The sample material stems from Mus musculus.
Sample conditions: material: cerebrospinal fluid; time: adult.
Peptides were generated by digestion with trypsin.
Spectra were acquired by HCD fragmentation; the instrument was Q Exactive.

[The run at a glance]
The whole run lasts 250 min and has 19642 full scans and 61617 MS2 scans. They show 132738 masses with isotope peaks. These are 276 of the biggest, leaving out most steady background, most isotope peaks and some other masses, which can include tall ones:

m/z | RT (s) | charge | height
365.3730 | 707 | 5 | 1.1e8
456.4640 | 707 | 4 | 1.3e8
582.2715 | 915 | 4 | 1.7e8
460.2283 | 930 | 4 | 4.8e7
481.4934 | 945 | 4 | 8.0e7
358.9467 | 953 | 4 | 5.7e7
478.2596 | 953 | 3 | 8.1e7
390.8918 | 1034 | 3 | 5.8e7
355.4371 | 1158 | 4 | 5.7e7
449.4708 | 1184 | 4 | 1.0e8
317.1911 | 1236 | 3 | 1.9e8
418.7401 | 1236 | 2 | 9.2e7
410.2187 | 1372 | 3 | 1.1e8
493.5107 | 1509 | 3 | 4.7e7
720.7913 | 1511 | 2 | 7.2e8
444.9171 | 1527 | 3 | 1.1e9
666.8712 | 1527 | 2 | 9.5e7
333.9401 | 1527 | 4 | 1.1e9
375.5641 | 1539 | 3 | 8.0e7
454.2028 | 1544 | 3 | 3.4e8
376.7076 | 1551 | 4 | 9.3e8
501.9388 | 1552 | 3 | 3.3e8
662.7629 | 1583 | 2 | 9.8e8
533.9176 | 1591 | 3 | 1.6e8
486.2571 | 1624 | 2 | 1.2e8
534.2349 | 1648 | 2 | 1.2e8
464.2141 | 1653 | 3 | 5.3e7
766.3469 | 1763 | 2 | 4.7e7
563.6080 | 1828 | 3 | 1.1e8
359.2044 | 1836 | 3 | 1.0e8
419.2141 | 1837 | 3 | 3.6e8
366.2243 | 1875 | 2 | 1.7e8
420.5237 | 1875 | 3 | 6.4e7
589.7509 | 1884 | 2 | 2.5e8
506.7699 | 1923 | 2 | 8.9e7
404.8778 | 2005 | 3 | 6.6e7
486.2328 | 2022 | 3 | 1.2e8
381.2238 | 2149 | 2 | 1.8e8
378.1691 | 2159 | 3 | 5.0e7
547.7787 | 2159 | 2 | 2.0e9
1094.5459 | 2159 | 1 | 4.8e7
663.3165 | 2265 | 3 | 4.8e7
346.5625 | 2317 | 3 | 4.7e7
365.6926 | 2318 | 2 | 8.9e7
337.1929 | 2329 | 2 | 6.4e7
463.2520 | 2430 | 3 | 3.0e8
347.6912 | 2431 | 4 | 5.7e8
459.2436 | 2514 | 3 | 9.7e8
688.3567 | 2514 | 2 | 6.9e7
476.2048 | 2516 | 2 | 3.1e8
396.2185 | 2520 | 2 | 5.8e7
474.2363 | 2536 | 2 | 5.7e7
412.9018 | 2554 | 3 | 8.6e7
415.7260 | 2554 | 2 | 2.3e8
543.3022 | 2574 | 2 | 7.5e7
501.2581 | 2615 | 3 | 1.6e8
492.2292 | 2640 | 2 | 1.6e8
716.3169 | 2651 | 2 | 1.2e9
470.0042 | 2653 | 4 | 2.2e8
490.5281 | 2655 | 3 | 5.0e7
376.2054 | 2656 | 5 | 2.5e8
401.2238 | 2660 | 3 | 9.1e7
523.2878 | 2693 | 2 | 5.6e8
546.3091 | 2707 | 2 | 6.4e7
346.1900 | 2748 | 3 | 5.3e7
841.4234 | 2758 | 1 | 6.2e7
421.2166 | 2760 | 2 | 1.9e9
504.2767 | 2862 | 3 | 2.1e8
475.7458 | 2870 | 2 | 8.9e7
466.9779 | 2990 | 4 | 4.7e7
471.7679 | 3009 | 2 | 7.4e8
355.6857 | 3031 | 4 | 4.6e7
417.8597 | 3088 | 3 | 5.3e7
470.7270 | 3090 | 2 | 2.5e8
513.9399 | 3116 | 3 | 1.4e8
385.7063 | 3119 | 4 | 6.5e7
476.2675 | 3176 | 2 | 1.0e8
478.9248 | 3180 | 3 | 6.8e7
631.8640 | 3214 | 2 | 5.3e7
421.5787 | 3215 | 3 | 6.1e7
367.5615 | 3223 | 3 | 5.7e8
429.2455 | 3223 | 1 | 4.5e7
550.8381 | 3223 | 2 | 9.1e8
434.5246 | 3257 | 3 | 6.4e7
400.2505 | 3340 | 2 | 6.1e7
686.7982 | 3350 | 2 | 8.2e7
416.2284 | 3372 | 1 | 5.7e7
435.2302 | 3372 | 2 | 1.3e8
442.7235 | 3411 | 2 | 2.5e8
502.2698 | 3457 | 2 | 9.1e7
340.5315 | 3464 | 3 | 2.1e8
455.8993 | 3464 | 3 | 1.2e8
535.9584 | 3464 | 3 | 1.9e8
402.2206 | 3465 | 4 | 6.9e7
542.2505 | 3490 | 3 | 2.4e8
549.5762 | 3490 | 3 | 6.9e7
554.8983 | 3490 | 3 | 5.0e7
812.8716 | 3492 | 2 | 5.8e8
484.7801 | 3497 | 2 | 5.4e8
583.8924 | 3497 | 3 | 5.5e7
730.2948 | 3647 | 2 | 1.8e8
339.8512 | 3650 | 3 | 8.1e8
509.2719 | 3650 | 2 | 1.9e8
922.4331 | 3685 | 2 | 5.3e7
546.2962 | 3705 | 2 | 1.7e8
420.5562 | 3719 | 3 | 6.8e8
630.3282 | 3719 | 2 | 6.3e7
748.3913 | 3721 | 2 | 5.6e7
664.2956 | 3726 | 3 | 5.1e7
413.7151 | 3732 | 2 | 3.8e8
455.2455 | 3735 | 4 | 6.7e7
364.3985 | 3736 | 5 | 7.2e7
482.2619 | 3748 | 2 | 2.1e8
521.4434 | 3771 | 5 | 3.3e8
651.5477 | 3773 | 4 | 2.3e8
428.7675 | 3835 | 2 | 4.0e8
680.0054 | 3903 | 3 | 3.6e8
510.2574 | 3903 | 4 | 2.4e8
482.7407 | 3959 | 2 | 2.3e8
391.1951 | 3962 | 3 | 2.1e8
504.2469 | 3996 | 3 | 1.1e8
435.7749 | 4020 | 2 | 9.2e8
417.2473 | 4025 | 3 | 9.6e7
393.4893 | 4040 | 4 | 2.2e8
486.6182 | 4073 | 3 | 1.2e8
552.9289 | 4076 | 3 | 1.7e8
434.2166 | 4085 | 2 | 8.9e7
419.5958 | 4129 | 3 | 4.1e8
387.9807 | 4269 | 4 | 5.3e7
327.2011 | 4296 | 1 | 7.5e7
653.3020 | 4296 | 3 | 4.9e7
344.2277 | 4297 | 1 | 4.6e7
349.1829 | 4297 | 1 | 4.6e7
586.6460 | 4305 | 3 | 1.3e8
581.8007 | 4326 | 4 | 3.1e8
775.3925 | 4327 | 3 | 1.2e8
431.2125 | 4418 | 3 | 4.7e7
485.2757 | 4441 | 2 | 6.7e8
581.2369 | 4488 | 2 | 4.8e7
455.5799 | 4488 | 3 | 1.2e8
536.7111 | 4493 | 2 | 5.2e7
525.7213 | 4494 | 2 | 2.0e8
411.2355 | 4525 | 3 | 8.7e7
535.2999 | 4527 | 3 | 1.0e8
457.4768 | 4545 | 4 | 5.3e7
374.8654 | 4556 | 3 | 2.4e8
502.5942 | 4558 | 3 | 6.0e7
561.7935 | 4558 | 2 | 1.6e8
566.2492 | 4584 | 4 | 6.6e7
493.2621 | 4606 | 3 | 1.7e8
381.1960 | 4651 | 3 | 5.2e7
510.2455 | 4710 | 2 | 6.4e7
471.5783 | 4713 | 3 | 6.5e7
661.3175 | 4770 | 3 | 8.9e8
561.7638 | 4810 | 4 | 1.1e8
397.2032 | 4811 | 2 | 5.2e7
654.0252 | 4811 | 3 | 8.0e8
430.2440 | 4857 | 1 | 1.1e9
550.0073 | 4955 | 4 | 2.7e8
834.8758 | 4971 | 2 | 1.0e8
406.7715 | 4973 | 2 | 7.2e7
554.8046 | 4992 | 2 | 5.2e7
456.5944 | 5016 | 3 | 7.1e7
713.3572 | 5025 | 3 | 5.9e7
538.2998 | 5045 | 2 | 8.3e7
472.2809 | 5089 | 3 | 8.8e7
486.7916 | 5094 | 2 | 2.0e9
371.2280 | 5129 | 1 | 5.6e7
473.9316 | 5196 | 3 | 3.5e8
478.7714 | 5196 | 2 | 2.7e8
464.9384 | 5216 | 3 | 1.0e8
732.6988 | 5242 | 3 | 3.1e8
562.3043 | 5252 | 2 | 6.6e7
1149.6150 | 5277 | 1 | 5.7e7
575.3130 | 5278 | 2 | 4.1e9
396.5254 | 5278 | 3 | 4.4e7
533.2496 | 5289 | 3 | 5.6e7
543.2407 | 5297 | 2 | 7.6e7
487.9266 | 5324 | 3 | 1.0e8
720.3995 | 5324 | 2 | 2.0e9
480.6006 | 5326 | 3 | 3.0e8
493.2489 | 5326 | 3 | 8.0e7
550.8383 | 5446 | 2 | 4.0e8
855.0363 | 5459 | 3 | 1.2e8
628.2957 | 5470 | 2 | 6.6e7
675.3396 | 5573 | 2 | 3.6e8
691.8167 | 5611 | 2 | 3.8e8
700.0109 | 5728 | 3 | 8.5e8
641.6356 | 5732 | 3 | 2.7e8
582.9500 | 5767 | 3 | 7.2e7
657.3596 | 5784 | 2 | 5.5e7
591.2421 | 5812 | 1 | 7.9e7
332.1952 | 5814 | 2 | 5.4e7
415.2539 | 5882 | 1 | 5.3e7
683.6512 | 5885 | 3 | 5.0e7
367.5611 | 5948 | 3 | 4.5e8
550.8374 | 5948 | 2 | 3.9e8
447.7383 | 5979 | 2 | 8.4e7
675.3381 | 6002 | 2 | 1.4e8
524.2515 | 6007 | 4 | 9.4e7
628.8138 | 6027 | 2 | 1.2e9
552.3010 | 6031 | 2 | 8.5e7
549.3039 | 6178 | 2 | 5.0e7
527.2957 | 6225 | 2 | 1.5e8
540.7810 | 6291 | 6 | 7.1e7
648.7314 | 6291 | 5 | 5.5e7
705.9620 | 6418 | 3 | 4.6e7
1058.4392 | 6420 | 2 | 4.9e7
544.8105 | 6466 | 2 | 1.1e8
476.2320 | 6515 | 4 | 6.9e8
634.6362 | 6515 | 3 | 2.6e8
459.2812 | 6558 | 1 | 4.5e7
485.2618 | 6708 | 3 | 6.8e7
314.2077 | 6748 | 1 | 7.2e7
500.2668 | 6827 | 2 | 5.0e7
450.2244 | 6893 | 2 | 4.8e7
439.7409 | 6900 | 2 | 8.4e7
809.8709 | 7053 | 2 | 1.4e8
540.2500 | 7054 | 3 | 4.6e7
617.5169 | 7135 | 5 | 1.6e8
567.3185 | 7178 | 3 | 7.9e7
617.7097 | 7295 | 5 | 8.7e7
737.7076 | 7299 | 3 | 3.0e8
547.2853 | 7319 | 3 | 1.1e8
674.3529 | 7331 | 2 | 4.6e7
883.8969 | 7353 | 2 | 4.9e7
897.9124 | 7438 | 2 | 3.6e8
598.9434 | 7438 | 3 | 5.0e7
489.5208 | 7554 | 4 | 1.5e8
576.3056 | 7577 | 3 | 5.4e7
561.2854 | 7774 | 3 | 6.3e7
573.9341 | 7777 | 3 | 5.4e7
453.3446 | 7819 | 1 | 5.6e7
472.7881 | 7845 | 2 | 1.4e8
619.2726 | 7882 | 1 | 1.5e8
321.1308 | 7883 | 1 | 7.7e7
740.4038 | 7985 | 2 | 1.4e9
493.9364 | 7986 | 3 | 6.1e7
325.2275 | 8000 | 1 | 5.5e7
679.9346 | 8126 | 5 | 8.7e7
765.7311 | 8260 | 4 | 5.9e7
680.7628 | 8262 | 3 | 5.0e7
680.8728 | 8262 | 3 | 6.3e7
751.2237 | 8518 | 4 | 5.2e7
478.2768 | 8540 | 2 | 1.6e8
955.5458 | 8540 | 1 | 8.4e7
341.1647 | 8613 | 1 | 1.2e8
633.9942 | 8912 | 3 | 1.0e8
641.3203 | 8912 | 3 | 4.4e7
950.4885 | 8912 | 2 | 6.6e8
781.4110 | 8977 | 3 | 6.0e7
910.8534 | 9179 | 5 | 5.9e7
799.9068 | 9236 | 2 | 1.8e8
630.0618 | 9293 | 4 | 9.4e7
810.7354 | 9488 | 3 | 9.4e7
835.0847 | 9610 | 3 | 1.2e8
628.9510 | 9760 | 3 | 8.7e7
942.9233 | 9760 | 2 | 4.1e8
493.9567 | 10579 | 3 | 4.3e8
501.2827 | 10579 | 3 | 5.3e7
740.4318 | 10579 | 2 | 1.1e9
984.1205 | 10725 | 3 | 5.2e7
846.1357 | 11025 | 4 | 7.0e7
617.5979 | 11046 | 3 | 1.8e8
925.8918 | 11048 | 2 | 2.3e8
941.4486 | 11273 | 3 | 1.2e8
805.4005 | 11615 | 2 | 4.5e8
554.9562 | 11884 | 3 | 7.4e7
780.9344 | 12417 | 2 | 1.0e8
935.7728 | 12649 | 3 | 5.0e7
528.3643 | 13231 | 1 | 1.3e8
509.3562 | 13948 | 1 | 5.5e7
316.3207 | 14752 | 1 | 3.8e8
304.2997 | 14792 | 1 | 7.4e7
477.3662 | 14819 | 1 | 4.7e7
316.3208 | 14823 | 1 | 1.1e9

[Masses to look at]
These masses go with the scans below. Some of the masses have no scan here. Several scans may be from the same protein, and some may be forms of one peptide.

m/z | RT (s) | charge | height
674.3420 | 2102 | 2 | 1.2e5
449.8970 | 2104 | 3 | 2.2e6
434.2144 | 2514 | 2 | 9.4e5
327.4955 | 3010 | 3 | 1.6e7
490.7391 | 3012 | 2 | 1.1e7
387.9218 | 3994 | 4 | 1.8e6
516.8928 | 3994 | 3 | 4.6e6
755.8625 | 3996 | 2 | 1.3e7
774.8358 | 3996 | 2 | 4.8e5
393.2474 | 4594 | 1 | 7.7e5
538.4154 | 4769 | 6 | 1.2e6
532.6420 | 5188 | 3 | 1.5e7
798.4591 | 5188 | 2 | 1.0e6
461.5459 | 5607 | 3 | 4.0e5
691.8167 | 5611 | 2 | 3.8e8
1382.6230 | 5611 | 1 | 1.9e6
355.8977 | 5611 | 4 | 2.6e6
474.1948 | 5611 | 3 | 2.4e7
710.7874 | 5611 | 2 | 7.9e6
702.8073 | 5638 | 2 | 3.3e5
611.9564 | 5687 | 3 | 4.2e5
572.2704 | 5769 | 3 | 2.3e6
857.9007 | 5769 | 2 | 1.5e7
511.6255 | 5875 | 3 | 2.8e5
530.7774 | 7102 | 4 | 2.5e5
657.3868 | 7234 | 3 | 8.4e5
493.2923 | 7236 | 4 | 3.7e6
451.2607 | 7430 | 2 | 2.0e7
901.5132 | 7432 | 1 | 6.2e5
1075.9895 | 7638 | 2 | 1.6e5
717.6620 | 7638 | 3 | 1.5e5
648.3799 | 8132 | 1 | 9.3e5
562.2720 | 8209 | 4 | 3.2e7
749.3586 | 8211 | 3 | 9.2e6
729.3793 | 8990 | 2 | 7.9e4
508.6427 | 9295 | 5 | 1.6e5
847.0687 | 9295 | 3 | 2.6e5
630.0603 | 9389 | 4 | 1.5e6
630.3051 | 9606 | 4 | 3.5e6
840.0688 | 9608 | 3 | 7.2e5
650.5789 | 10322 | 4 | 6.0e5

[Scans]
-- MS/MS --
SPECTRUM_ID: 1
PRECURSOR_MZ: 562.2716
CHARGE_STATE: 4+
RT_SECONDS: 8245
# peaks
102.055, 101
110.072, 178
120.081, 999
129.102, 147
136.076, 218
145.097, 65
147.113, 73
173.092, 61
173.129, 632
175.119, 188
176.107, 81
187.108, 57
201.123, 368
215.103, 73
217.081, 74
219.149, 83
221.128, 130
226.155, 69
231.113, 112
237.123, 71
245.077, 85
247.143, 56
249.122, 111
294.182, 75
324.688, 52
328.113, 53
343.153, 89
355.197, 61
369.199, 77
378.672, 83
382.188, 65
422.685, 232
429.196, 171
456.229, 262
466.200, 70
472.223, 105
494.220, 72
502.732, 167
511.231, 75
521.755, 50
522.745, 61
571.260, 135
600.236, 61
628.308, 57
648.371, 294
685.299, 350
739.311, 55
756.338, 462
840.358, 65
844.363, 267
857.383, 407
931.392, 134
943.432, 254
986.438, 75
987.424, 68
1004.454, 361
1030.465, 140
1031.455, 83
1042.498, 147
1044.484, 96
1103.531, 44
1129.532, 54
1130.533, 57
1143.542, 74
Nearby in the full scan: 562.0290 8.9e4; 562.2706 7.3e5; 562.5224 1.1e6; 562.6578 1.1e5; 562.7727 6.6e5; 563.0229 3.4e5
Peak annotations:
ion	m/z
y1 +R	175.119
y3 +GH	369.199
y4 +S	456.229
y5 +D	571.260
y6 +N	685.299
y6^2	343.153
y7 +A	756.338
y7^2	378.672
y8 +T	857.383
y8^2	429.196
y9 +F	1004.454
y9^2	502.732
y10 +V	1103.531
b2 +IS	201.123
b9	1044.484
b9^2	522.745
b10 +V	1143.542
y7-NH3	739.311
y8-NH3	840.358
y9-H2O	986.438
y9-NH3	987.424
y9-NH3^2	494.220
a2	173.129
internal TA-CO	145.097
internal TA	173.092
internal DV-CO	187.108
internal DV	215.103
internal VF-CO	219.149
internal FT-CO	221.128
internal FT-H2O	231.113
internal VF	247.143
internal FT	249.122
internal PFH	382.188
internal PFHE	511.231
immonium E	102.055
immonium H	110.072
immonium F	120.081
Peptide matches:
* ISPFHEFADVVFTANDSGHR (very strong, 99%)
From: Transthyretin (Ttr, P07309)

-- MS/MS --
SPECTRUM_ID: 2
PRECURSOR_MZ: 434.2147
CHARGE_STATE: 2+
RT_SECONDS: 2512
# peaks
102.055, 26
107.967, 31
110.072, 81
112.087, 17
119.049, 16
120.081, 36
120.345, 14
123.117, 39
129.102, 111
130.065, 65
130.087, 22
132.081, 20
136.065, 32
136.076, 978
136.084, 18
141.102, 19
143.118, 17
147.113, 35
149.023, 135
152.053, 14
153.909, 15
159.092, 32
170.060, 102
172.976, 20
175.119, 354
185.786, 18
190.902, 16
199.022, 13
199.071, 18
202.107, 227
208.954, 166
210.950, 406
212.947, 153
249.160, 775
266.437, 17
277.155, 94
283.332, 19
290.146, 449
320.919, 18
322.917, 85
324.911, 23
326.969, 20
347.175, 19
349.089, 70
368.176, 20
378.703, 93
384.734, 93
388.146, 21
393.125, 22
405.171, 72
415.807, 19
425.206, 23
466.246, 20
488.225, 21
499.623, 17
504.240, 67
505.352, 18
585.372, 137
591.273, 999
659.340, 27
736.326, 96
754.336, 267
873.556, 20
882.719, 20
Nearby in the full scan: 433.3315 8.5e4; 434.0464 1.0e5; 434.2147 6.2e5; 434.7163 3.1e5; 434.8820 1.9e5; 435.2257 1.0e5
Peak annotations:
ion	m/z
y1 +R	175.119
y2 +D	290.146
y3 +D	405.171
y4 +V	504.240
y5 +S	591.273
y6 +Y	754.336
b2 +LY	277.155
y3-NH3	388.146
y6-H2O	736.326
a2	249.160
precursor-H2O^2	425.206
immonium R-NH3	112.087
immonium Y	136.076
Peptide matches:
* LYSVDDR (very strong, 99%)
From: Soluble calcium-activated nucleotidase 1 (Cant1, Q8VCF1)

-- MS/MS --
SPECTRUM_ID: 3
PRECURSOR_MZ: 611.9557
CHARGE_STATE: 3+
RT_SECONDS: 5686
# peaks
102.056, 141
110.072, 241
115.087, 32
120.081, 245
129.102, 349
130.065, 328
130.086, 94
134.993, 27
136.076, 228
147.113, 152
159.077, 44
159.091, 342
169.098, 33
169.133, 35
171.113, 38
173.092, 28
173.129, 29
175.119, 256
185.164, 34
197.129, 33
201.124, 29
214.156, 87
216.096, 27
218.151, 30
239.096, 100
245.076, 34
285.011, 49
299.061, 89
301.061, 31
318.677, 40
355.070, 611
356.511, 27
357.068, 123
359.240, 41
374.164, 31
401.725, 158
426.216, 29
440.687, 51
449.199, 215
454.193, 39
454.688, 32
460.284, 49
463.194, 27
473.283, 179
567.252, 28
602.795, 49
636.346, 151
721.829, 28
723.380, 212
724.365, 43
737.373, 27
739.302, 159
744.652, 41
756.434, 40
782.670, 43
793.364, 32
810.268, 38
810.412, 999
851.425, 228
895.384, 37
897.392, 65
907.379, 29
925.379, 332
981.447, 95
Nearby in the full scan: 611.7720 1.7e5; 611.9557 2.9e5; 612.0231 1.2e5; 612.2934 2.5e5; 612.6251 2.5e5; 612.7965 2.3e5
Peak annotations:
ion	m/z
y1 +R	175.119
y3 +AL	359.240
y4 +N	473.283
y5 +Y	636.346
y5^2	318.677
y6 +S	723.380
y7 +S	810.412
b7	739.302
b8 +W	925.379
b8^2	463.194
b8-H2O	907.379
b8-H2O^2	454.193
a8	897.392
immonium E	102.056
immonium H	110.072
immonium Y	136.076
immonium W	159.091
Peptide matches:
* GSVDHENWVSSYNALR (very strong, 99%)
From: Soluble calcium-activated nucleotidase 1 (Cant1, Q8VCF1)

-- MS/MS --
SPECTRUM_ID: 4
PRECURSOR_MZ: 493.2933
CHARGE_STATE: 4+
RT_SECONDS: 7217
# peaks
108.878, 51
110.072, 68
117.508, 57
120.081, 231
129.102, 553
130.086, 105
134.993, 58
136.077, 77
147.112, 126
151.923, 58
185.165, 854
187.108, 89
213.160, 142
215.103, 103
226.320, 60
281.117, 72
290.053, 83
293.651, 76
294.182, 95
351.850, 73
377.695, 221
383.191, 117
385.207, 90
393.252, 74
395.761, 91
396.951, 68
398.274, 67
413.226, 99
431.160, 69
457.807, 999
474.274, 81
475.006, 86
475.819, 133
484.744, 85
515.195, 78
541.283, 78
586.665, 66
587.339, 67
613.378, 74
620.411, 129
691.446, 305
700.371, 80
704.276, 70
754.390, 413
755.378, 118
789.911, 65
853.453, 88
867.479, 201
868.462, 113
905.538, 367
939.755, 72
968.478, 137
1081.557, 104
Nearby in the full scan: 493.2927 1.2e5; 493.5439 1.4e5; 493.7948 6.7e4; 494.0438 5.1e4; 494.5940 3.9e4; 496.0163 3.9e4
Peak annotations:
ion	m/z
y1 +K	147.112
y2 +F	294.182
y3 +V	393.252
y5 +VK	620.411
y6 +A	691.446
y7^2 +V	395.761
y8 +D	905.538
y17^3	586.665
b2 +VL	213.160
y1-H2O	129.102
y1-NH3	130.086
a2	185.165
internal PAVD	383.191
internal AVDV	385.207
internal VAVK	398.274
immonium F	120.081
Peptide matches:
* VLDAVRGSPAVDVAVKVFK (strong, 90%)
From: Transthyretin (Ttr, P07309)

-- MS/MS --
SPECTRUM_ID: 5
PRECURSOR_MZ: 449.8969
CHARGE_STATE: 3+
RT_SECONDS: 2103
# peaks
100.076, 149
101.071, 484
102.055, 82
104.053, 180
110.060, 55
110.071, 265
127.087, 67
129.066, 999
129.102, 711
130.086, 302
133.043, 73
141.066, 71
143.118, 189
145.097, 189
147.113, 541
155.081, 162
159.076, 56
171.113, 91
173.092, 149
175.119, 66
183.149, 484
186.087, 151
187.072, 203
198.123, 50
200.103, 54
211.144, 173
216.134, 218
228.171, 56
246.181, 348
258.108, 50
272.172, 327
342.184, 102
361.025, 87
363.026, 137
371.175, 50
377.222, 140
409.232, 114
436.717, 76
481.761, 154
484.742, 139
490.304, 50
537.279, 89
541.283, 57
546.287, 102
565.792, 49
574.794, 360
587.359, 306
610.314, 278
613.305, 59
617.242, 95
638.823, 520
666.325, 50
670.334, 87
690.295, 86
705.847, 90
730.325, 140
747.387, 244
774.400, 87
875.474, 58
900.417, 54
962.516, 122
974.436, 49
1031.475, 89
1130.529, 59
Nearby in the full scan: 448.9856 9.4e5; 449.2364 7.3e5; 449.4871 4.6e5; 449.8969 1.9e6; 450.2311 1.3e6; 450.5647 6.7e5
Peak annotations:
ion	m/z
y1 +K	147.113
y2 +V	246.181
y3 +M	377.222
y4 +L	490.304
y5 +P	587.359
y6 +C[Carbamidomethyl]	747.387
y7 +K	875.474
y8 +S	962.516
y8^2	481.761
y9^2 +E	546.287
y10^2 +G	574.794
y11^2 +A	610.314
y12^2 +G	638.823
b2 +AG	129.066
b3 +A	200.103
y1-H2O	129.102
y1-NH3	130.086
y2-H2O	228.171
y9-H2O^2	537.279
y10-H2O^2	565.792
a2	101.071
internal GE-CO	159.076
internal PL-CO	183.149
internal GAG	186.087
internal GE	187.072
internal SK-H2O	198.123
internal PL	211.144
internal SK	216.134
internal AGE	258.108
internal PLM	342.184
internal C[Carbamidomethyl]PL	371.175
immonium E	102.055
immonium M	104.053
immonium C(cam)	133.043
Peptide matches:
* AGAGESKC[Carbamidomethyl]PLMVK (very strong, 99%)
From: Transthyretin (Ttr, P07309)

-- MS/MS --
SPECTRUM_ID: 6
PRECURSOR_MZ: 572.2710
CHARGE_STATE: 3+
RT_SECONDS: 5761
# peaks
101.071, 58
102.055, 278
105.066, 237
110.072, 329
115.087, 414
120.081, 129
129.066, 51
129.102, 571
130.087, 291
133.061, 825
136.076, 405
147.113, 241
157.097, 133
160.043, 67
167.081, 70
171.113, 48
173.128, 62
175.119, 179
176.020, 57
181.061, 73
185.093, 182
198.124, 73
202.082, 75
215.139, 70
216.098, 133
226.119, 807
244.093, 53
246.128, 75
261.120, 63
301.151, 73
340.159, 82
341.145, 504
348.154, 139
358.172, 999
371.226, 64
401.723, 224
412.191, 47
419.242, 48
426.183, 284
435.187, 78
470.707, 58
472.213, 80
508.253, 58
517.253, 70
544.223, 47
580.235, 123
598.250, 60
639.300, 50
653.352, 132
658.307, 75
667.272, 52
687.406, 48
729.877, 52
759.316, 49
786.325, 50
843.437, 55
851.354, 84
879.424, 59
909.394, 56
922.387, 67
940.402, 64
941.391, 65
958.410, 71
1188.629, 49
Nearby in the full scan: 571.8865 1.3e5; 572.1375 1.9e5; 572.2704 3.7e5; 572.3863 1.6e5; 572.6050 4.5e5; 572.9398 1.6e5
Peak annotations:
ion	m/z
y1 +N	133.061
y2 +Q	261.120
y3 +P	358.172
y4 +N	472.213
y6 +VS	658.307
b2 +SP	185.093
b3 +Y	348.154
b4 +S	435.187
b5 +Y	598.250
b7 +ST	786.325
b9 +TA	958.410
y2-NH3	244.093
y3-H2O	340.159
y3-NH3	341.145
b2-H2O	167.081
b5-H2O	580.235
b6-H2O	667.272
b9-H2O	940.402
a2	157.097
internal VSN	301.151
internal TAVV	371.226
immonium Q	101.071
immonium Y	136.076
Peptide matches:
* SPYSYSTTAVVSNPQN (very strong, 99%)
From: Transthyretin (Ttr, P07309)

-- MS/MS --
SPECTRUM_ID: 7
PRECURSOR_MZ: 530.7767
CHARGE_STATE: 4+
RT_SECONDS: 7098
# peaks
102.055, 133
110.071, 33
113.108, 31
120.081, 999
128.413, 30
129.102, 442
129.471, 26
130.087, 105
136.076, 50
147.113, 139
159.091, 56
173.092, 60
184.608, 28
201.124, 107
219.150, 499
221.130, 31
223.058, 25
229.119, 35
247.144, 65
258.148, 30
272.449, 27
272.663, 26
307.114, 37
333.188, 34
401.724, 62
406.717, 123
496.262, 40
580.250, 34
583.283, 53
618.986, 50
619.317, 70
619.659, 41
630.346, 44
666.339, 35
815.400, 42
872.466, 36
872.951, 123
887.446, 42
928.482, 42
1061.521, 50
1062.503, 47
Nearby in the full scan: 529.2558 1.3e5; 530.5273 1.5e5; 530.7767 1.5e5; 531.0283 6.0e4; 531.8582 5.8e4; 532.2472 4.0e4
Peak annotations:
ion	m/z
y1 +K	147.113
y2 +W	333.188
y3 +Y	496.262
y4 +S	583.283
y6^2 +TK	406.717
y14^2	872.466
b2 +FV	247.144
y1-H2O	129.102
y1-NH3	130.087
y15-NH3^2	928.482
b9-H2O	1061.521
a2	219.150
internal VE-CO	201.124
internal VE	229.119
immonium E	102.055
immonium F	120.081
immonium Y	136.076
immonium W	159.091
Peptide matches:
* FVEGVYRVELDTKSYWK selected as M+1 (strong, 90%)
From: Transthyretin (Ttr, P07309)

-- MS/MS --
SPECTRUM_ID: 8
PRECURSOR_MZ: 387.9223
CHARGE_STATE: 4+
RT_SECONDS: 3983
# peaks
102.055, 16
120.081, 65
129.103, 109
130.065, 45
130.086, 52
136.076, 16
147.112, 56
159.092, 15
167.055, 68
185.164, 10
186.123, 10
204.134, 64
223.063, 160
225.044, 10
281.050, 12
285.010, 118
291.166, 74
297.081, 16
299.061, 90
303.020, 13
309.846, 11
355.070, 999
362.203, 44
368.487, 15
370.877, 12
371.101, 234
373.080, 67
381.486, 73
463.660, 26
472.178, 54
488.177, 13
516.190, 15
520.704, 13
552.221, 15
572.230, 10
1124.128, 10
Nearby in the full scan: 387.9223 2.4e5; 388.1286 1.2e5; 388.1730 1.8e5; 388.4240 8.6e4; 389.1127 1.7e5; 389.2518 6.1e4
Peak annotations:
ion	m/z
y1 +K	147.112
y2 +G	204.134
y3 +S	291.166
y4 +A	362.203
y10^2	552.221
b3^2 +KTS	159.092
b8^2	472.178
b9^2 +P	520.704
y1-H2O	129.103
y1-NH3	130.086
y2-H2O	186.123
b8-NH3^2	463.660
immonium E	102.055
immonium F	120.081
Peptide matches:
* KTSEGSWEPFASGK plus a calcium ion in place of two protons (+37.947 Da), site not determined (strong, 90%)
From: Transthyretin (Ttr, P07309)

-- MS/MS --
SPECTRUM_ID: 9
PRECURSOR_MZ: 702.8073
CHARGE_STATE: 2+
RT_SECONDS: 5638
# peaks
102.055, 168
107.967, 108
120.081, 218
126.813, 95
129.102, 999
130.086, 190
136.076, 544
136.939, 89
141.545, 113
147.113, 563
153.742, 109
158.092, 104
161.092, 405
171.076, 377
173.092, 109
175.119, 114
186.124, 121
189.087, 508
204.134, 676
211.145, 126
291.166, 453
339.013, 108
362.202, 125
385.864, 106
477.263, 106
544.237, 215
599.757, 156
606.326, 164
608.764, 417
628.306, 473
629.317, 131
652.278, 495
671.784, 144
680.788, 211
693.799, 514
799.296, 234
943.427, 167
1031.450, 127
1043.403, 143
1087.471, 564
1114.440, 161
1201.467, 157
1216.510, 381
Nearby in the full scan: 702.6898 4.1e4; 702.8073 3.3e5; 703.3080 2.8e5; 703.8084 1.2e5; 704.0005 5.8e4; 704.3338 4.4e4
Against scan 8, the neutral mass is about 144.06 Da lighter. The peaks in common include scan 8's y1, y2, y3 and y4.
Peak annotations:
ion	m/z
y1 +K	147.113
y2 +G	204.134
y3 +S	291.166
y4 +A	362.202
y6 +PF	606.326
y8 +WE[Cation:Na]	943.427
y10 +GS	1087.471
y10^2	544.237
y11 +E	1216.510
y11^2	608.764
y12^2 +S	652.278
b2 +TS	189.087
b7	799.296
b9 +PF	1043.403
b10 +A	1114.440
b11 +S	1201.467
y1-H2O	129.102
y1-NH3	130.086
y2-H2O	186.124
y11-H2O^2	599.757
b2-H2O	171.076
a2	161.092
precursor-H2O^2	693.799
immonium E	102.055
immonium F	120.081
Peptide matches:
* TSEGSWEPFASGK with a sodium ion in place of a proton (+21.982 Da) (unlocalised) (strong, 90%)
From: Transthyretin (Ttr, P07309)

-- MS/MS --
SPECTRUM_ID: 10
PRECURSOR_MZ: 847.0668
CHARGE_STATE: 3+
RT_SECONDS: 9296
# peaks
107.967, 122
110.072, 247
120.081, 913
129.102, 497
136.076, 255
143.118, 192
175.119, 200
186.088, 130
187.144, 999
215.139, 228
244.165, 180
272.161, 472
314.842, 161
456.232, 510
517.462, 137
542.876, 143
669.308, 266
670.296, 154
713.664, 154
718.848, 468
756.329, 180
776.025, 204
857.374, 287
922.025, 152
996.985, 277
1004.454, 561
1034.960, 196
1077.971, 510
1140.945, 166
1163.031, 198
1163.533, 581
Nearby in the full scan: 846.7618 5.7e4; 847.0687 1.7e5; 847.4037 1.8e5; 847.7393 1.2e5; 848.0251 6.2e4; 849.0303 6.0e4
Against scan 1, this peptide measures about 293.12 Da heavier. Shared peaks include that scan's y1, y4, y7, y8 and y9. Shifted by that mass, divided by the ion's charge: that scan's b9^2 to 669.308 (b12^2 here).
Peak annotations:
ion	m/z
y1 +R	175.119
y4 +SGH	456.232
y7 +AND	756.329
y8 +T	857.374
y9 +F	1004.454
y12^2 +D[Cation:Na]VV	670.296
y19^2	1077.971
y21^2 +GI	1163.031
b2 +TL	215.139
b3 +G	272.161
b12^2	669.308
b13^2 +V	718.848
a2	187.144
a3	244.165
internal AN	186.088
immonium H	110.072
immonium F	120.081
Peptide matches:
* TLGISPFHEFADVVFTANDSGHR with a sodium ion in place of a proton (+21.982 Da); the site is not settled (strong, 90%)
From: Transthyretin (Ttr, P07309)

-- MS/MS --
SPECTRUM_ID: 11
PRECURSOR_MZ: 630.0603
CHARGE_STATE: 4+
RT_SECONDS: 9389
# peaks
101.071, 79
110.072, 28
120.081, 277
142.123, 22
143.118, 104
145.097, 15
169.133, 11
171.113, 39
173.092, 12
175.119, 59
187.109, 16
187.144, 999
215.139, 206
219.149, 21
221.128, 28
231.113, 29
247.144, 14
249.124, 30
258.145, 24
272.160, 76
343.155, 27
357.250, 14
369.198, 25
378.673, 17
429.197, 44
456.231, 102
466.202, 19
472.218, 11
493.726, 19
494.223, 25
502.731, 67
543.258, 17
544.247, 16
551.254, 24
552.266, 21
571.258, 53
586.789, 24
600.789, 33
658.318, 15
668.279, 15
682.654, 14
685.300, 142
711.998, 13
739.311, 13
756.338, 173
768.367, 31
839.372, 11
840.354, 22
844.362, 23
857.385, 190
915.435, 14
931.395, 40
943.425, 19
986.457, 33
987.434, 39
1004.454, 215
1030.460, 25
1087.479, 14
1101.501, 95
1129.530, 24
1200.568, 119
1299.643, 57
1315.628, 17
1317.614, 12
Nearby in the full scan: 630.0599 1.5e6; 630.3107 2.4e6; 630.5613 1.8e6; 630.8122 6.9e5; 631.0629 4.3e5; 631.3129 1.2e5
Against scan 10, the neutral mass is about 21.97 Da lighter. The peaks in common include scan 10's b2, b3, y1, y4, y7, y8 and y9. Shifted by that mass, divided by the ion's charge: that scan's b12^2 to 658.318.
Peak annotations:
ion	m/z
y1 +R	175.119
y3 +GH	369.198
y4 +S	456.231
y5 +D	571.258
y6 +N	685.300
y6^2	343.155
y7 +A	756.338
y7^2	378.673
y8 +T	857.385
y8^2	429.197
y9 +F	1004.454
y9^2	502.731
y10^2 +V	552.266
y12 +DV	1317.614
y14^2 +FA	768.367
y18^3	682.654
b2 +TL	215.139
b3 +G	272.160
b12	1315.628
b12^2	658.318
y6-NH3	668.279
y7-NH3	739.311
y8-H2O	839.372
y8-NH3	840.354
y9-NH3	987.434
y9-H2O^2	493.726
y9-NH3^2	494.223
y10-H2O^2	543.258
a2	187.144
internal LG-CO	143.118
internal TA-CO	145.097
internal LG	171.113
internal TA	173.092
internal VF-CO	219.149
internal FT-CO	221.128
internal FT-H2O	231.113
internal VF	247.144
internal FT	249.124
internal GIS	258.145
immonium H	110.072
immonium F	120.081
Peptide matches:
* TLGISPFHEFADVVFTANDSGHR (very strong, 99%)
From: Transthyretin (Ttr, P07309)

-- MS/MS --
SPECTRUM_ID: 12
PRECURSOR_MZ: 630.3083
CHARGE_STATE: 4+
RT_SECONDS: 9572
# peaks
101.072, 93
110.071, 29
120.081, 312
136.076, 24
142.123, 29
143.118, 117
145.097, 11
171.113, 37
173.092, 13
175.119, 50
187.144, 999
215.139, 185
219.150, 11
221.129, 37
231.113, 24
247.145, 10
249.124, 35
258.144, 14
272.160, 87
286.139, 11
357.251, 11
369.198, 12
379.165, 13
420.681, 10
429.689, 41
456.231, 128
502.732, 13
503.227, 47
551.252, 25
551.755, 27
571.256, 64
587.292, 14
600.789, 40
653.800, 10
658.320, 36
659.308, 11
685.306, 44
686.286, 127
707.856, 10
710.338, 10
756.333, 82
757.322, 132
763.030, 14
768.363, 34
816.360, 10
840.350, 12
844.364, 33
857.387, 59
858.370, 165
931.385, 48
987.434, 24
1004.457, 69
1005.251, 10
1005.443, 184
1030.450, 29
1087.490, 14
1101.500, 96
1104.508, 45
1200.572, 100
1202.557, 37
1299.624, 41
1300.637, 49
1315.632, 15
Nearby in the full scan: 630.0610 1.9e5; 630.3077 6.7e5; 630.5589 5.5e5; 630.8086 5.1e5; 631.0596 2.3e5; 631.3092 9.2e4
Against scan 11, the neutral mass is about 0.99 Da heavier. Shared peaks include scan 11's b2, b3, b12, b12^2, y1, y3, y4 and y5. Shifted by that mass, divided by the ion's charge: scan 11's y6 to 686.286, y7 to 757.322, y7^2 to 379.165, y8 to 858.370, y8^2 to 429.689.
Peak annotations:
ion	m/z
y1 +R	175.119
y3 +GH	369.198
y4 +S	456.231
y5 +D	571.256
y6 +N[Deamidated]	686.286
y7 +A	757.322
y7^2	379.165
y8 +T	858.370
y8^2	429.689
y9 +F	1005.443
y9^2	503.227
y10 +V	1104.508
b2 +TL	215.139
b3 +G	272.160
b12	1315.632
b12^2	658.320
b13^2 +V	707.856
y8-H2O^2	420.681
y9-H2O	987.434
y10-NH3	1087.490
y22-NH3^2	1200.572
a2	187.144
internal LG-CO	143.118
internal TA-CO	145.097
internal LG	171.113
internal TA	173.092
internal VF-CO	219.150
internal FT-CO	221.129
internal FT-H2O	231.113
internal VF	247.145
internal FT	249.124
internal GIS	258.144
internal ADV	286.139
immonium H	110.071
immonium F	120.081
Peptide matches:
* TLGISPFHEFADVVFTAN[Deamidated]DSGHR (strong, 95%)
From: Transthyretin (Ttr, P07309)

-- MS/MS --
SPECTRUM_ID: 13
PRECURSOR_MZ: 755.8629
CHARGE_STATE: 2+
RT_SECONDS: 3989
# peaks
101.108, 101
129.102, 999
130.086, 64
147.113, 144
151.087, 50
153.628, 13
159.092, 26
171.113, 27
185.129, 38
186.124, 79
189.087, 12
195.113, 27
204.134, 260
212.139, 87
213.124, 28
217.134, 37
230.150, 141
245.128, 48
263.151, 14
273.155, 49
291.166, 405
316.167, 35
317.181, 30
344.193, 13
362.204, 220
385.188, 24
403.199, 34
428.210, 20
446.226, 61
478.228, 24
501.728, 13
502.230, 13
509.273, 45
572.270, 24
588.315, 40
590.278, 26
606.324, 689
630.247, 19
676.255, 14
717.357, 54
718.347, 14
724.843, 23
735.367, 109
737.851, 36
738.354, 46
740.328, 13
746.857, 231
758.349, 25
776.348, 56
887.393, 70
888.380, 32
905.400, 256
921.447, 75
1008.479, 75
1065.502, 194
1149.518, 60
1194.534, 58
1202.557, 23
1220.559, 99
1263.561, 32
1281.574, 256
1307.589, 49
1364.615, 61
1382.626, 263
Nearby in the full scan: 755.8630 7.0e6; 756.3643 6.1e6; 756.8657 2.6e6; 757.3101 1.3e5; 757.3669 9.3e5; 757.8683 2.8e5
Compared with scan 8, the neutral mass is about 37.95 Da lighter. The peaks in common include that scan's y1, y2, y3 and y4. Shifted by that mass, divided by the ion's charge: scan 8's b9^2 to 501.728.
Peak annotations:
ion	m/z
y1 +K	147.113
y2 +G	204.134
y3 +S	291.166
y4 +A	362.204
y5 +F	509.273
y6 +P	606.324
y7 +E	735.367
y8 +W	921.447
y9 +S	1008.479
y10 +G	1065.502
y11 +E	1194.534
y12 +S	1281.574
y13 +T	1382.626
b2 +KT	230.150
b3 +S	317.181
b4 +E	446.226
b6 +GS	590.278
b8 +WE	905.400
b9^2 +P	501.728
b10 +F	1149.518
b11 +A	1220.559
b12 +S	1307.589
b13 +G	1364.615
y1-H2O	129.102
y1-NH3	130.086
y2-H2O	186.124
y3-H2O	273.155
y4-H2O	344.193
y6-H2O	588.315
y7-H2O	717.357
y7-NH3	718.347
y12-H2O	1263.561
b2-H2O	212.139
b2-NH3	213.124
b4-H2O	428.210
b6-H2O	572.270
b7-H2O	758.349
b8-H2O	887.393
b8-NH3	888.380
b11-H2O	1202.557
a1	101.108
precursor-H2O^2	746.857
internal TS	189.087
internal PF-CO	217.134
internal PF	245.128
internal PFA	316.167
internal PFAS	403.199
immonium W	159.092
b9^2 iso1	502.230
Peptide matches:
* KTSEGSWEPFASGK (very strong, 99%)
From: Transthyretin (Ttr, P07309)

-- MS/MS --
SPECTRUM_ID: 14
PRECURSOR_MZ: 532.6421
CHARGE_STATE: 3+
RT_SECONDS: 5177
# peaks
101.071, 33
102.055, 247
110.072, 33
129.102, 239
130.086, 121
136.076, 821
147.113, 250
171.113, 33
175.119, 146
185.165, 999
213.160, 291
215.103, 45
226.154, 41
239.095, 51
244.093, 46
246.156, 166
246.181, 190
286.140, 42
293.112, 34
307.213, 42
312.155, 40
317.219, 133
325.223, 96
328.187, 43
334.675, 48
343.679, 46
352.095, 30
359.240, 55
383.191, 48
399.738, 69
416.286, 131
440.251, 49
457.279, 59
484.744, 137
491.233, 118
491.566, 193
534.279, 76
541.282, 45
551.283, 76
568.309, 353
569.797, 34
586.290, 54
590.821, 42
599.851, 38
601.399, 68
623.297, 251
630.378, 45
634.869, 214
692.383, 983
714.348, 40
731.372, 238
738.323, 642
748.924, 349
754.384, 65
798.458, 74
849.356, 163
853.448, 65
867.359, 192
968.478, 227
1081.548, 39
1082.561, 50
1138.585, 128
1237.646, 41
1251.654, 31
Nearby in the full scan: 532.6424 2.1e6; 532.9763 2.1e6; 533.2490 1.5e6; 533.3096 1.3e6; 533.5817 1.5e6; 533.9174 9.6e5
Peak annotations:
ion	m/z
y1 +K	147.113
y2 +V	246.181
y3 +A	317.219
y4 +V	416.286
y6 +VD	630.378
y8^2 +PA	399.738
y13^2	634.869
y14^2 +D	692.383
y15^2 +L	748.924
b2 +VL	213.160
b3 +D	328.187
b12^2	590.821
y1-H2O	129.102
y1-NH3	130.086
a2	185.165
precursor^2	798.458
internal AV	171.113
internal VD	215.103
internal DAV	286.140
internal PAVD	383.191
Peptide matches:
* VLDAVRGSPAVDVAVK (very strong, 99%)
From: Transthyretin (Ttr, P07309)

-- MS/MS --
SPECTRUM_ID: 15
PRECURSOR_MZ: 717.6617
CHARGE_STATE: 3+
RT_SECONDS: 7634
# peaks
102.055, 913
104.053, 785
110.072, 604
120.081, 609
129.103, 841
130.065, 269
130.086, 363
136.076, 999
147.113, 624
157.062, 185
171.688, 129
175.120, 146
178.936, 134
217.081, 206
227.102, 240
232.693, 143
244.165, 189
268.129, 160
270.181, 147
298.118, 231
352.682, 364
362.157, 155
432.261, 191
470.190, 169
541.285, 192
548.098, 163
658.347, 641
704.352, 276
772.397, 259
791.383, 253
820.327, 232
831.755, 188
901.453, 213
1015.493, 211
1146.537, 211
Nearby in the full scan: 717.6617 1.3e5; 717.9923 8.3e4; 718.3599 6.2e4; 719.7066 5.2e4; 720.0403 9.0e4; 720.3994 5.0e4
Peak annotations:
ion	m/z
y1 +K	147.113
y3 +WV	432.261
y5 +PE	658.347
y6 +N	772.397
y7 +E	901.453
y8 +N	1015.493
y9 +M	1146.537
y1-H2O	129.103
y1-NH3	130.086
b2-H2O	298.118
a1	102.055
internal ENPE	470.190
immonium M	104.053
Peptide matches:
* EWTTTTGEVMNENPEWVK (strong, 90%)
From: Soluble calcium-activated nucleotidase 1 (Cant1, Q8VCF1)

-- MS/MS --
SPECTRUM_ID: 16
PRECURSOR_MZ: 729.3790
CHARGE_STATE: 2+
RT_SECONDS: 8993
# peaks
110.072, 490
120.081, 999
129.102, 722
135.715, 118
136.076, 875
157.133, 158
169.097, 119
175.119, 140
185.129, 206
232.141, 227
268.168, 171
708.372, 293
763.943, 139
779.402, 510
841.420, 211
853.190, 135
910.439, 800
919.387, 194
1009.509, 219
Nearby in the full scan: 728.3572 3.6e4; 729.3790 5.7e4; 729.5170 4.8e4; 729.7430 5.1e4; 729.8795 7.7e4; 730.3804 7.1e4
Peak annotations:
ion	m/z
y1 +R	175.119
y2 +G	232.141
y6	708.372
y7 +A	779.402
y8 +M	910.439
y9 +V	1009.509
b2 +IA	185.129
b3-H2O	268.168
a2	157.133
immonium F	120.081
immonium Y	136.076
Peptide matches:
* IATYVMAFTLDGR (very strong, 99%)
From: Soluble calcium-activated nucleotidase 1 (Cant1, Q8VCF1)

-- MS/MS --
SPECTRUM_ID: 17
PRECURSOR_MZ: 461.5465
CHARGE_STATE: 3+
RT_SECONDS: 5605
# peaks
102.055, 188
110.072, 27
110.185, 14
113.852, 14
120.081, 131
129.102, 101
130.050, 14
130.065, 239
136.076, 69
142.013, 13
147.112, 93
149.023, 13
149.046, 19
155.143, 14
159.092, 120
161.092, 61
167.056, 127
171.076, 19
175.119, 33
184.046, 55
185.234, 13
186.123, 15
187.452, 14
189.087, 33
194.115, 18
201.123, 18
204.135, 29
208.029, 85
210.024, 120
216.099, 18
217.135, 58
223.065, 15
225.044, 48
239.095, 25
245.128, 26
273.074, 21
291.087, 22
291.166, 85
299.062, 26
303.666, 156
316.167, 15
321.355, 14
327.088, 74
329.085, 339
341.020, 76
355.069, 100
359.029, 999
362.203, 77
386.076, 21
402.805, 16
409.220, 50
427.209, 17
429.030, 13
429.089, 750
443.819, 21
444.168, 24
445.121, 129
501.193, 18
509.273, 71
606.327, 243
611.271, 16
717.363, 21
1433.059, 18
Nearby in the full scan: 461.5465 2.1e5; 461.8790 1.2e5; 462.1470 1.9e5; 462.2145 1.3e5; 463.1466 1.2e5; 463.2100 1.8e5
Relative to scan 9, this peptide measures about 21.98 Da lighter. The peaks in common include that scan's b2, y1, y2, y3, y4 and y6.
Peak annotations:
ion	m/z
y1 +K	147.112
y2 +G	204.135
y3 +S	291.166
y4 +A	362.203
y5 +F	509.273
y6 +P	606.327
y6^2	303.666
b2 +TS	189.087
y1-H2O	129.102
y2-H2O	186.123
y7-H2O	717.363
b2-H2O	171.076
b5-H2O	444.168
a2	161.092
internal ASG	216.099
internal PFA	316.167
immonium E	102.055
immonium F	120.081
immonium W	159.092
Peptide matches:
* TSEGSWEPFASGK (very strong, 99%)
From: Transthyretin (Ttr, P07309)

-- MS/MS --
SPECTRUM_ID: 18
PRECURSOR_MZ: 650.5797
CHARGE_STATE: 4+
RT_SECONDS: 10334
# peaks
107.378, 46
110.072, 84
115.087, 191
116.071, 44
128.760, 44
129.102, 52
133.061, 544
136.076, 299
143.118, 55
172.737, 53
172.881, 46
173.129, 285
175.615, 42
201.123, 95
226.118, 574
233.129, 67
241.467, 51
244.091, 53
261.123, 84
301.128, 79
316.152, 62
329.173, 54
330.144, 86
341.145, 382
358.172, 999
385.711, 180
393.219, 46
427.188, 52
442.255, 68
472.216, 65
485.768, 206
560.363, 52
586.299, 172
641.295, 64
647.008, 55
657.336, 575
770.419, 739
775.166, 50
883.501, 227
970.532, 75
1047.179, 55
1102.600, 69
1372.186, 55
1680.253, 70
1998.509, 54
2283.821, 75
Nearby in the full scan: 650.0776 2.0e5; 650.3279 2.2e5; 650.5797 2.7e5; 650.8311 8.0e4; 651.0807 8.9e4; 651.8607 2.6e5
Peak annotations:
ion	m/z
y1 +N	133.061
y2 +Q	261.123
y3 +P	358.172
y4 +N	472.216
b2 +HY	301.128
b5 +TIA	586.299
b6 +A	657.336
b6^2	329.173
b7 +L	770.419
b7^2	385.711
b8 +L	883.501
b8^2	442.255
b9 +S	970.532
b9^2	485.768
y2-NH3	244.091
y3-NH3	341.145
y6-NH3	641.295
internal LS-CO	173.129
internal LS	201.123
internal PQ	226.118
immonium H	110.072
immonium Y	136.076
Peptide matches:
* HYTIAALLSPYSYSTTAVVSNPQN selected as M+2 (strong, 90%)
From: Transthyretin (Ttr, P07309)

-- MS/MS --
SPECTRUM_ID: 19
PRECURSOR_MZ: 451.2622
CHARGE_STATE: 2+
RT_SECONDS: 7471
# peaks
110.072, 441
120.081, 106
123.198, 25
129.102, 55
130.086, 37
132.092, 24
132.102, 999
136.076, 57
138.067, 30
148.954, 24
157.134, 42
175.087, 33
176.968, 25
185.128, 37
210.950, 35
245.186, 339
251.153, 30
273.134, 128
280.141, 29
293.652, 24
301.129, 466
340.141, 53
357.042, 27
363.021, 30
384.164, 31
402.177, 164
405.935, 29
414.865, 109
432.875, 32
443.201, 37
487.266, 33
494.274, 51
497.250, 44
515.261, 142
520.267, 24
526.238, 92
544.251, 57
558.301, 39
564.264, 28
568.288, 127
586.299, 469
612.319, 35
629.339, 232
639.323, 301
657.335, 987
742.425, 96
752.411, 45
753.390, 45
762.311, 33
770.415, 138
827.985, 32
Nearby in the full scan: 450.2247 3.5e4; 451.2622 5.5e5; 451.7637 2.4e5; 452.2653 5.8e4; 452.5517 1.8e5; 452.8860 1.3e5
Peak annotations:
ion	m/z
y1 +L	132.102
y2 +L	245.186
b2 +HY	301.129
b3 +T	402.177
b4 +I	515.261
b5 +A	586.299
b5^2	293.652
b6 +A	657.335
b7 +L	770.415
b3-H2O	384.164
b4-H2O	497.250
b5-H2O	568.288
b6-H2O	639.323
b7-H2O	752.411
a2	273.134
a4	487.266
a5	558.301
a6	629.339
a7	742.425
internal IA-CO	157.134
internal IA	185.128
immonium H	110.072
immonium Y	136.076
Peptide matches:
* HYTIAALL (very strong, 99%)
From: Transthyretin (Ttr, P07309)

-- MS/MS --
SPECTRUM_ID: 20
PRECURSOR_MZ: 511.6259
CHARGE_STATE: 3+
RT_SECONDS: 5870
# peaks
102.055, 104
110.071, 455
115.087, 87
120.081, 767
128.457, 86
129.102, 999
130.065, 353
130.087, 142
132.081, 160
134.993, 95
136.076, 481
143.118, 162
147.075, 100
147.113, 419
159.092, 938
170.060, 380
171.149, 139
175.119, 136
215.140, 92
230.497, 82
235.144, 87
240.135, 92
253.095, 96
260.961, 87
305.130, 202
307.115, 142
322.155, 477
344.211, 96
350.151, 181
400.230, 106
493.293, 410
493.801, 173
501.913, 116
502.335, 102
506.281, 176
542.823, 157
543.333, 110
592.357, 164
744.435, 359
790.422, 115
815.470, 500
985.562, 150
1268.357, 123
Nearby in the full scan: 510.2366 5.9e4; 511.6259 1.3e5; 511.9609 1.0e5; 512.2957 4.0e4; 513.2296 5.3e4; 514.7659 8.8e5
Peak annotations:
ion	m/z
y1 +K	147.113
y4 +VQK	502.335
y6^2 +NA	344.211
y7 +G	744.435
y8 +A	815.470
y10^2 +GL	493.293
y11^2 +V	542.823
y12^2 +V	592.357
b2 +WY	350.151
y1-H2O	129.102
y1-NH3	130.087
a2	322.155
immonium Y	136.076
immonium W	159.092
Peptide matches:
* WYVVGLAGNAVQKK (very strong, 99%)
From: Neutrophil gelatinase-associated lipocalin (Lcn2, P11672)

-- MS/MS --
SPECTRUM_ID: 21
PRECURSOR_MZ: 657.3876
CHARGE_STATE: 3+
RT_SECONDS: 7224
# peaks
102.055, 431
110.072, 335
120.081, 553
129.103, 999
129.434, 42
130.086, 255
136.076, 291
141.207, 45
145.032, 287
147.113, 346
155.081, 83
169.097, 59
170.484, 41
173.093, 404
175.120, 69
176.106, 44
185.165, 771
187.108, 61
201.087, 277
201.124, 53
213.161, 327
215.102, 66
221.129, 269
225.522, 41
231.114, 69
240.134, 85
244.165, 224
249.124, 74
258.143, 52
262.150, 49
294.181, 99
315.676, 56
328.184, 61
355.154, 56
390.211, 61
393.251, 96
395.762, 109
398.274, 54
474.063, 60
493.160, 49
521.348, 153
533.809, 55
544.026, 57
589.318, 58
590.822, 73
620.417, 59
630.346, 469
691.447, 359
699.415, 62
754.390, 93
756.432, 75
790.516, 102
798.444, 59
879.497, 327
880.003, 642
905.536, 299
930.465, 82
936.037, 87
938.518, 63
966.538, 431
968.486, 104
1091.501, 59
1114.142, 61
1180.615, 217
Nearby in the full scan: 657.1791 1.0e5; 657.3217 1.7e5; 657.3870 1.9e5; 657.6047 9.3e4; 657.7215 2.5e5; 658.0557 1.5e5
Same neutral mass as scan 4, at another charge and at about the same time. Shared peaks include scan 4's b2, y1, y2, y3, y5, y6, y7^2 and y8.
Peak annotations:
ion	m/z
y1 +K	147.113
y2 +F	294.181
y3 +V	393.251
y4 +K	521.348
y5 +V	620.417
y6 +A	691.447
y7 +V	790.516
y7^2	395.762
y8 +D	905.536
y17^2	879.497
y18^2 +L	936.037
b2 +VL	213.161
b3 +D	328.184
b8	798.444
b10 +PA	966.538
b12 +VD	1180.615
b12^2	590.822
y1-H2O	129.103
y1-NH3	130.086
a2	185.165
internal PA	169.097
internal VD-CO	187.108
internal VD	215.102
internal VAVK	398.274
immonium F	120.081
y17^2 iso1	880.003
Peptide matches:
* VLDAVRGSPAVDVAVKVFK (very strong, 99%)
From: Transthyretin (Ttr, P07309)

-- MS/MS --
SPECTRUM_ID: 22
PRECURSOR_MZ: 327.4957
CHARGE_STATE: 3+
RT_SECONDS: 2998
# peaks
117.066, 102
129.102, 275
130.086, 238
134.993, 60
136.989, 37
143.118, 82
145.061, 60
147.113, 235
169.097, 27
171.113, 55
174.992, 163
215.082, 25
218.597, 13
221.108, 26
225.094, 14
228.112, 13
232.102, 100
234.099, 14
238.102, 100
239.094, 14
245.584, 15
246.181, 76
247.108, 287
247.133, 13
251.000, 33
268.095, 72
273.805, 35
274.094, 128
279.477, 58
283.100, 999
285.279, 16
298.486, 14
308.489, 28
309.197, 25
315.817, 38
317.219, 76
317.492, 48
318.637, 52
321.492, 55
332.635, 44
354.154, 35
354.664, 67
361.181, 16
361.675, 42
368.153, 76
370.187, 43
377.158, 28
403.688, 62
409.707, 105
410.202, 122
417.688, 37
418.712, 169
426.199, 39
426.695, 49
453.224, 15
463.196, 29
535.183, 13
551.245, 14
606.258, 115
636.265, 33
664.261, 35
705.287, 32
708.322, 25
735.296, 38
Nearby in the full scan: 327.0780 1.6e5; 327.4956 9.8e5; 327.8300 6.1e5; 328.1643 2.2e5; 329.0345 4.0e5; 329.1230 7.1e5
Against scan 14, this peptide measures about 615.44 Da lighter. Shared peaks include that scan's y1, y2 and y3.
Peak annotations:
ion	m/z
y1 +K	147.113
y2 +V	246.181
y3 +A	317.219
y7^2	370.187
y8^2 +P	418.712
y8^3	279.477
y9^3 +S	308.489
b2 +GS	145.061
b7	664.261
b8 +A	735.296
y1-H2O	129.102
y1-NH3	130.086
y5-H2O	551.245
y7-H2O^2	361.181
y7-NH3^2	361.675
y8-H2O^2	409.707
y8-NH3^2	410.202
y9-H2O^2	453.224
a2	117.066
a7	636.265
precursor-H2O^3	321.492
Peptide matches:
* GSPAVDVAVK, carrying a calcium ion in place of two protons (+37.947 Da) at an undetermined site (strong, 90%)
From: Transthyretin (Ttr, P07309)

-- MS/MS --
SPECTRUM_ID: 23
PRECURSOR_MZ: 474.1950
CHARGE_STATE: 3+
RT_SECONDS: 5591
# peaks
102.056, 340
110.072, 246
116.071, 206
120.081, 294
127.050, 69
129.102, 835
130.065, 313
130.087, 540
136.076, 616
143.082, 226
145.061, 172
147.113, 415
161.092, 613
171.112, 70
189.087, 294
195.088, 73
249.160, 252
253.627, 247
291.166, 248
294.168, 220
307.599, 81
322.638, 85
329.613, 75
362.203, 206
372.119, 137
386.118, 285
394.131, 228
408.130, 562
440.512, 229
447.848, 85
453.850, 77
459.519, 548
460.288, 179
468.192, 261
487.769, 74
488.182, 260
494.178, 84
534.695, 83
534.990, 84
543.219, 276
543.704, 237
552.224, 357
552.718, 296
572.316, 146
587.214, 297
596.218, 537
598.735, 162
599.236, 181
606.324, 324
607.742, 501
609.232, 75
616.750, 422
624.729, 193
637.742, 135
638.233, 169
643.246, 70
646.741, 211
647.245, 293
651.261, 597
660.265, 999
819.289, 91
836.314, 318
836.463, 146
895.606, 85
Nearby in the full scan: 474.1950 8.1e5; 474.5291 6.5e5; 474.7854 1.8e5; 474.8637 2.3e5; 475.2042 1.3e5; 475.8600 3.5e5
Compared with scan 17, the neutral mass is about 37.95 Da heavier. The peaks in common include that scan's b2, y1, y3, y4 and y6.
Peak annotations:
ion	m/z
y1 +K	147.113
y3 +SG	291.166
y4 +A	362.203
y6 +PF	606.324
y10^2	552.224
y11^2 +E	616.750
y12^2 +S	660.265
y12^3	440.512
b2 +TS	189.087
y1-H2O	129.102
y1-NH3	130.087
y10-H2O^2	543.219
y11-H2O^2	607.742
y12-H2O^2	651.261
a2	161.092
precursor-H2O^3	468.192
immonium E	102.056
immonium F	120.081
Peptide matches:
* TSEGSWEPFASGK plus a calcium ion in place of two protons (+37.947 Da), site not determined (strong, 90%)
From: Transthyretin (Ttr, P07309)

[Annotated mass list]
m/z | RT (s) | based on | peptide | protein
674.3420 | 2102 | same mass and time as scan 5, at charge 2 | AGAGESKC[Carbamidomethyl]PLMVK | Ttr
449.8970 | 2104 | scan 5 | AGAGESKC[Carbamidomethyl]PLMVK | Ttr
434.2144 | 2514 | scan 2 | LYSVDDR | Cant1
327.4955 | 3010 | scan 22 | GSPAVDVAVK with a calcium ion in place of two protons (+37.947 Da) (unlocalised) | Ttr
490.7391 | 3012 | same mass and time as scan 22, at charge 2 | GSPAVDVAVK and a calcium ion in place of two protons (+37.947 Da), position not fixed by the fragments | Ttr
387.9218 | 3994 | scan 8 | KTSEGSWEPFASGK and a calcium ion in place of two protons (+37.947 Da), position not fixed by the fragments | Ttr
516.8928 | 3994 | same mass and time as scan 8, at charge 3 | KTSEGSWEPFASGK + a calcium ion in place of two protons (+37.947 Da) (site open) | Ttr
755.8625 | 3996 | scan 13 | KTSEGSWEPFASGK | Ttr
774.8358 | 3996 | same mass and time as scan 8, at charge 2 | KTSEGSWEPFASGK with a calcium ion in place of two protons (+37.947 Da); the site is not settled | Ttr
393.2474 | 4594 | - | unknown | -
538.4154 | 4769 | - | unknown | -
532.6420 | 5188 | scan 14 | VLDAVRGSPAVDVAVK | Ttr
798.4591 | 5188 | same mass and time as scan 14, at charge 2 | VLDAVRGSPAVDVAVK | Ttr
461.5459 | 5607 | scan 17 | TSEGSWEPFASGK | Ttr
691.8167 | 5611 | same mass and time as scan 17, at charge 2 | TSEGSWEPFASGK | Ttr
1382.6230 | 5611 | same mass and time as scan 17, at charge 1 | TSEGSWEPFASGK | Ttr
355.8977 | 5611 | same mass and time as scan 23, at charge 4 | TSEGSWEPFASGK with a calcium ion in place of two protons (+37.947 Da); the site is not settled | Ttr
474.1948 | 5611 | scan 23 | TSEGSWEPFASGK, carrying a calcium ion in place of two protons (+37.947 Da) at an undetermined site | Ttr
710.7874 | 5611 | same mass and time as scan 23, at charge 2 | TSEGSWEPFASGK with a calcium ion in place of two protons (+37.947 Da); the site is not settled | Ttr
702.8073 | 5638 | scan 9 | TSEGSWEPFASGK + a sodium ion in place of a proton (+21.982 Da) (site open) | Ttr
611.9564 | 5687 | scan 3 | GSVDHENWVSSYNALR | Cant1
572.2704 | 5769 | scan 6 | SPYSYSTTAVVSNPQN | Ttr
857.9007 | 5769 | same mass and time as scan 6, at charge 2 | SPYSYSTTAVVSNPQN | Ttr
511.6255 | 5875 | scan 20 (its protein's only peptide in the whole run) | WYVVGLAGNAVQKK | Lcn2 (rests on one peptide)
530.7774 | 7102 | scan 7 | FVEGVYRVELDTKSYWK selected as M+1 | Ttr
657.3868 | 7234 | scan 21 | VLDAVRGSPAVDVAVKVFK | Ttr
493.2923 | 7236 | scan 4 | VLDAVRGSPAVDVAVKVFK | Ttr
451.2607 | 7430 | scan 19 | HYTIAALL | Ttr
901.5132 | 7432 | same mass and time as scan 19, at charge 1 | HYTIAALL | Ttr
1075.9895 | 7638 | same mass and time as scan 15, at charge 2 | EWTTTTGEVMNENPEWVK | Cant1
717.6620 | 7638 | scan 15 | EWTTTTGEVMNENPEWVK | Cant1
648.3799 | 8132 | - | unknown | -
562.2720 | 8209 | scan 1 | ISPFHEFADVVFTANDSGHR | Ttr
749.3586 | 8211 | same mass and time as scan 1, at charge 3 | ISPFHEFADVVFTANDSGHR | Ttr
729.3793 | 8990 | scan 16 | IATYVMAFTLDGR | Cant1
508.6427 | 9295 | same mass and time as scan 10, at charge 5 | TLGISPFHEFADVVFTANDSGHR plus a sodium ion in place of a proton (+21.982 Da), site not determined | Ttr
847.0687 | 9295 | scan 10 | TLGISPFHEFADVVFTANDSGHR and a sodium ion in place of a proton (+21.982 Da), position not fixed by the fragments | Ttr
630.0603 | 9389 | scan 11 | TLGISPFHEFADVVFTANDSGHR | Ttr
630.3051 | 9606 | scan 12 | TLGISPFHEFADVVFTAN[Deamidated]DSGHR | Ttr
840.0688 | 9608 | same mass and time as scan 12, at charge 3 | TLGISPFHEFADVVFTAN[Deamidated]DSGHR | Ttr
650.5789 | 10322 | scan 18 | HYTIAALLSPYSYSTTAVVSNPQN selected as M+2 | Ttr

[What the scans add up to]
- Scans 1, 4, 5, 6, 7, 8, 9, 10, 11, 12, 13, 14, 17, 18, 19, 21, 22 and 23: 12 peptides of Transthyretin (Ttr, P07309). These scans cover residues 23-68 and 84-147 of its 147 residues.
- Scans 2, 3, 15 and 16: 4 peptides of Soluble calcium-activated nucleotidase 1 (Cant1, Q8VCF1). These scans cover residues 179-185, 234-251, 257-272 and 372-384 of its 403 residues.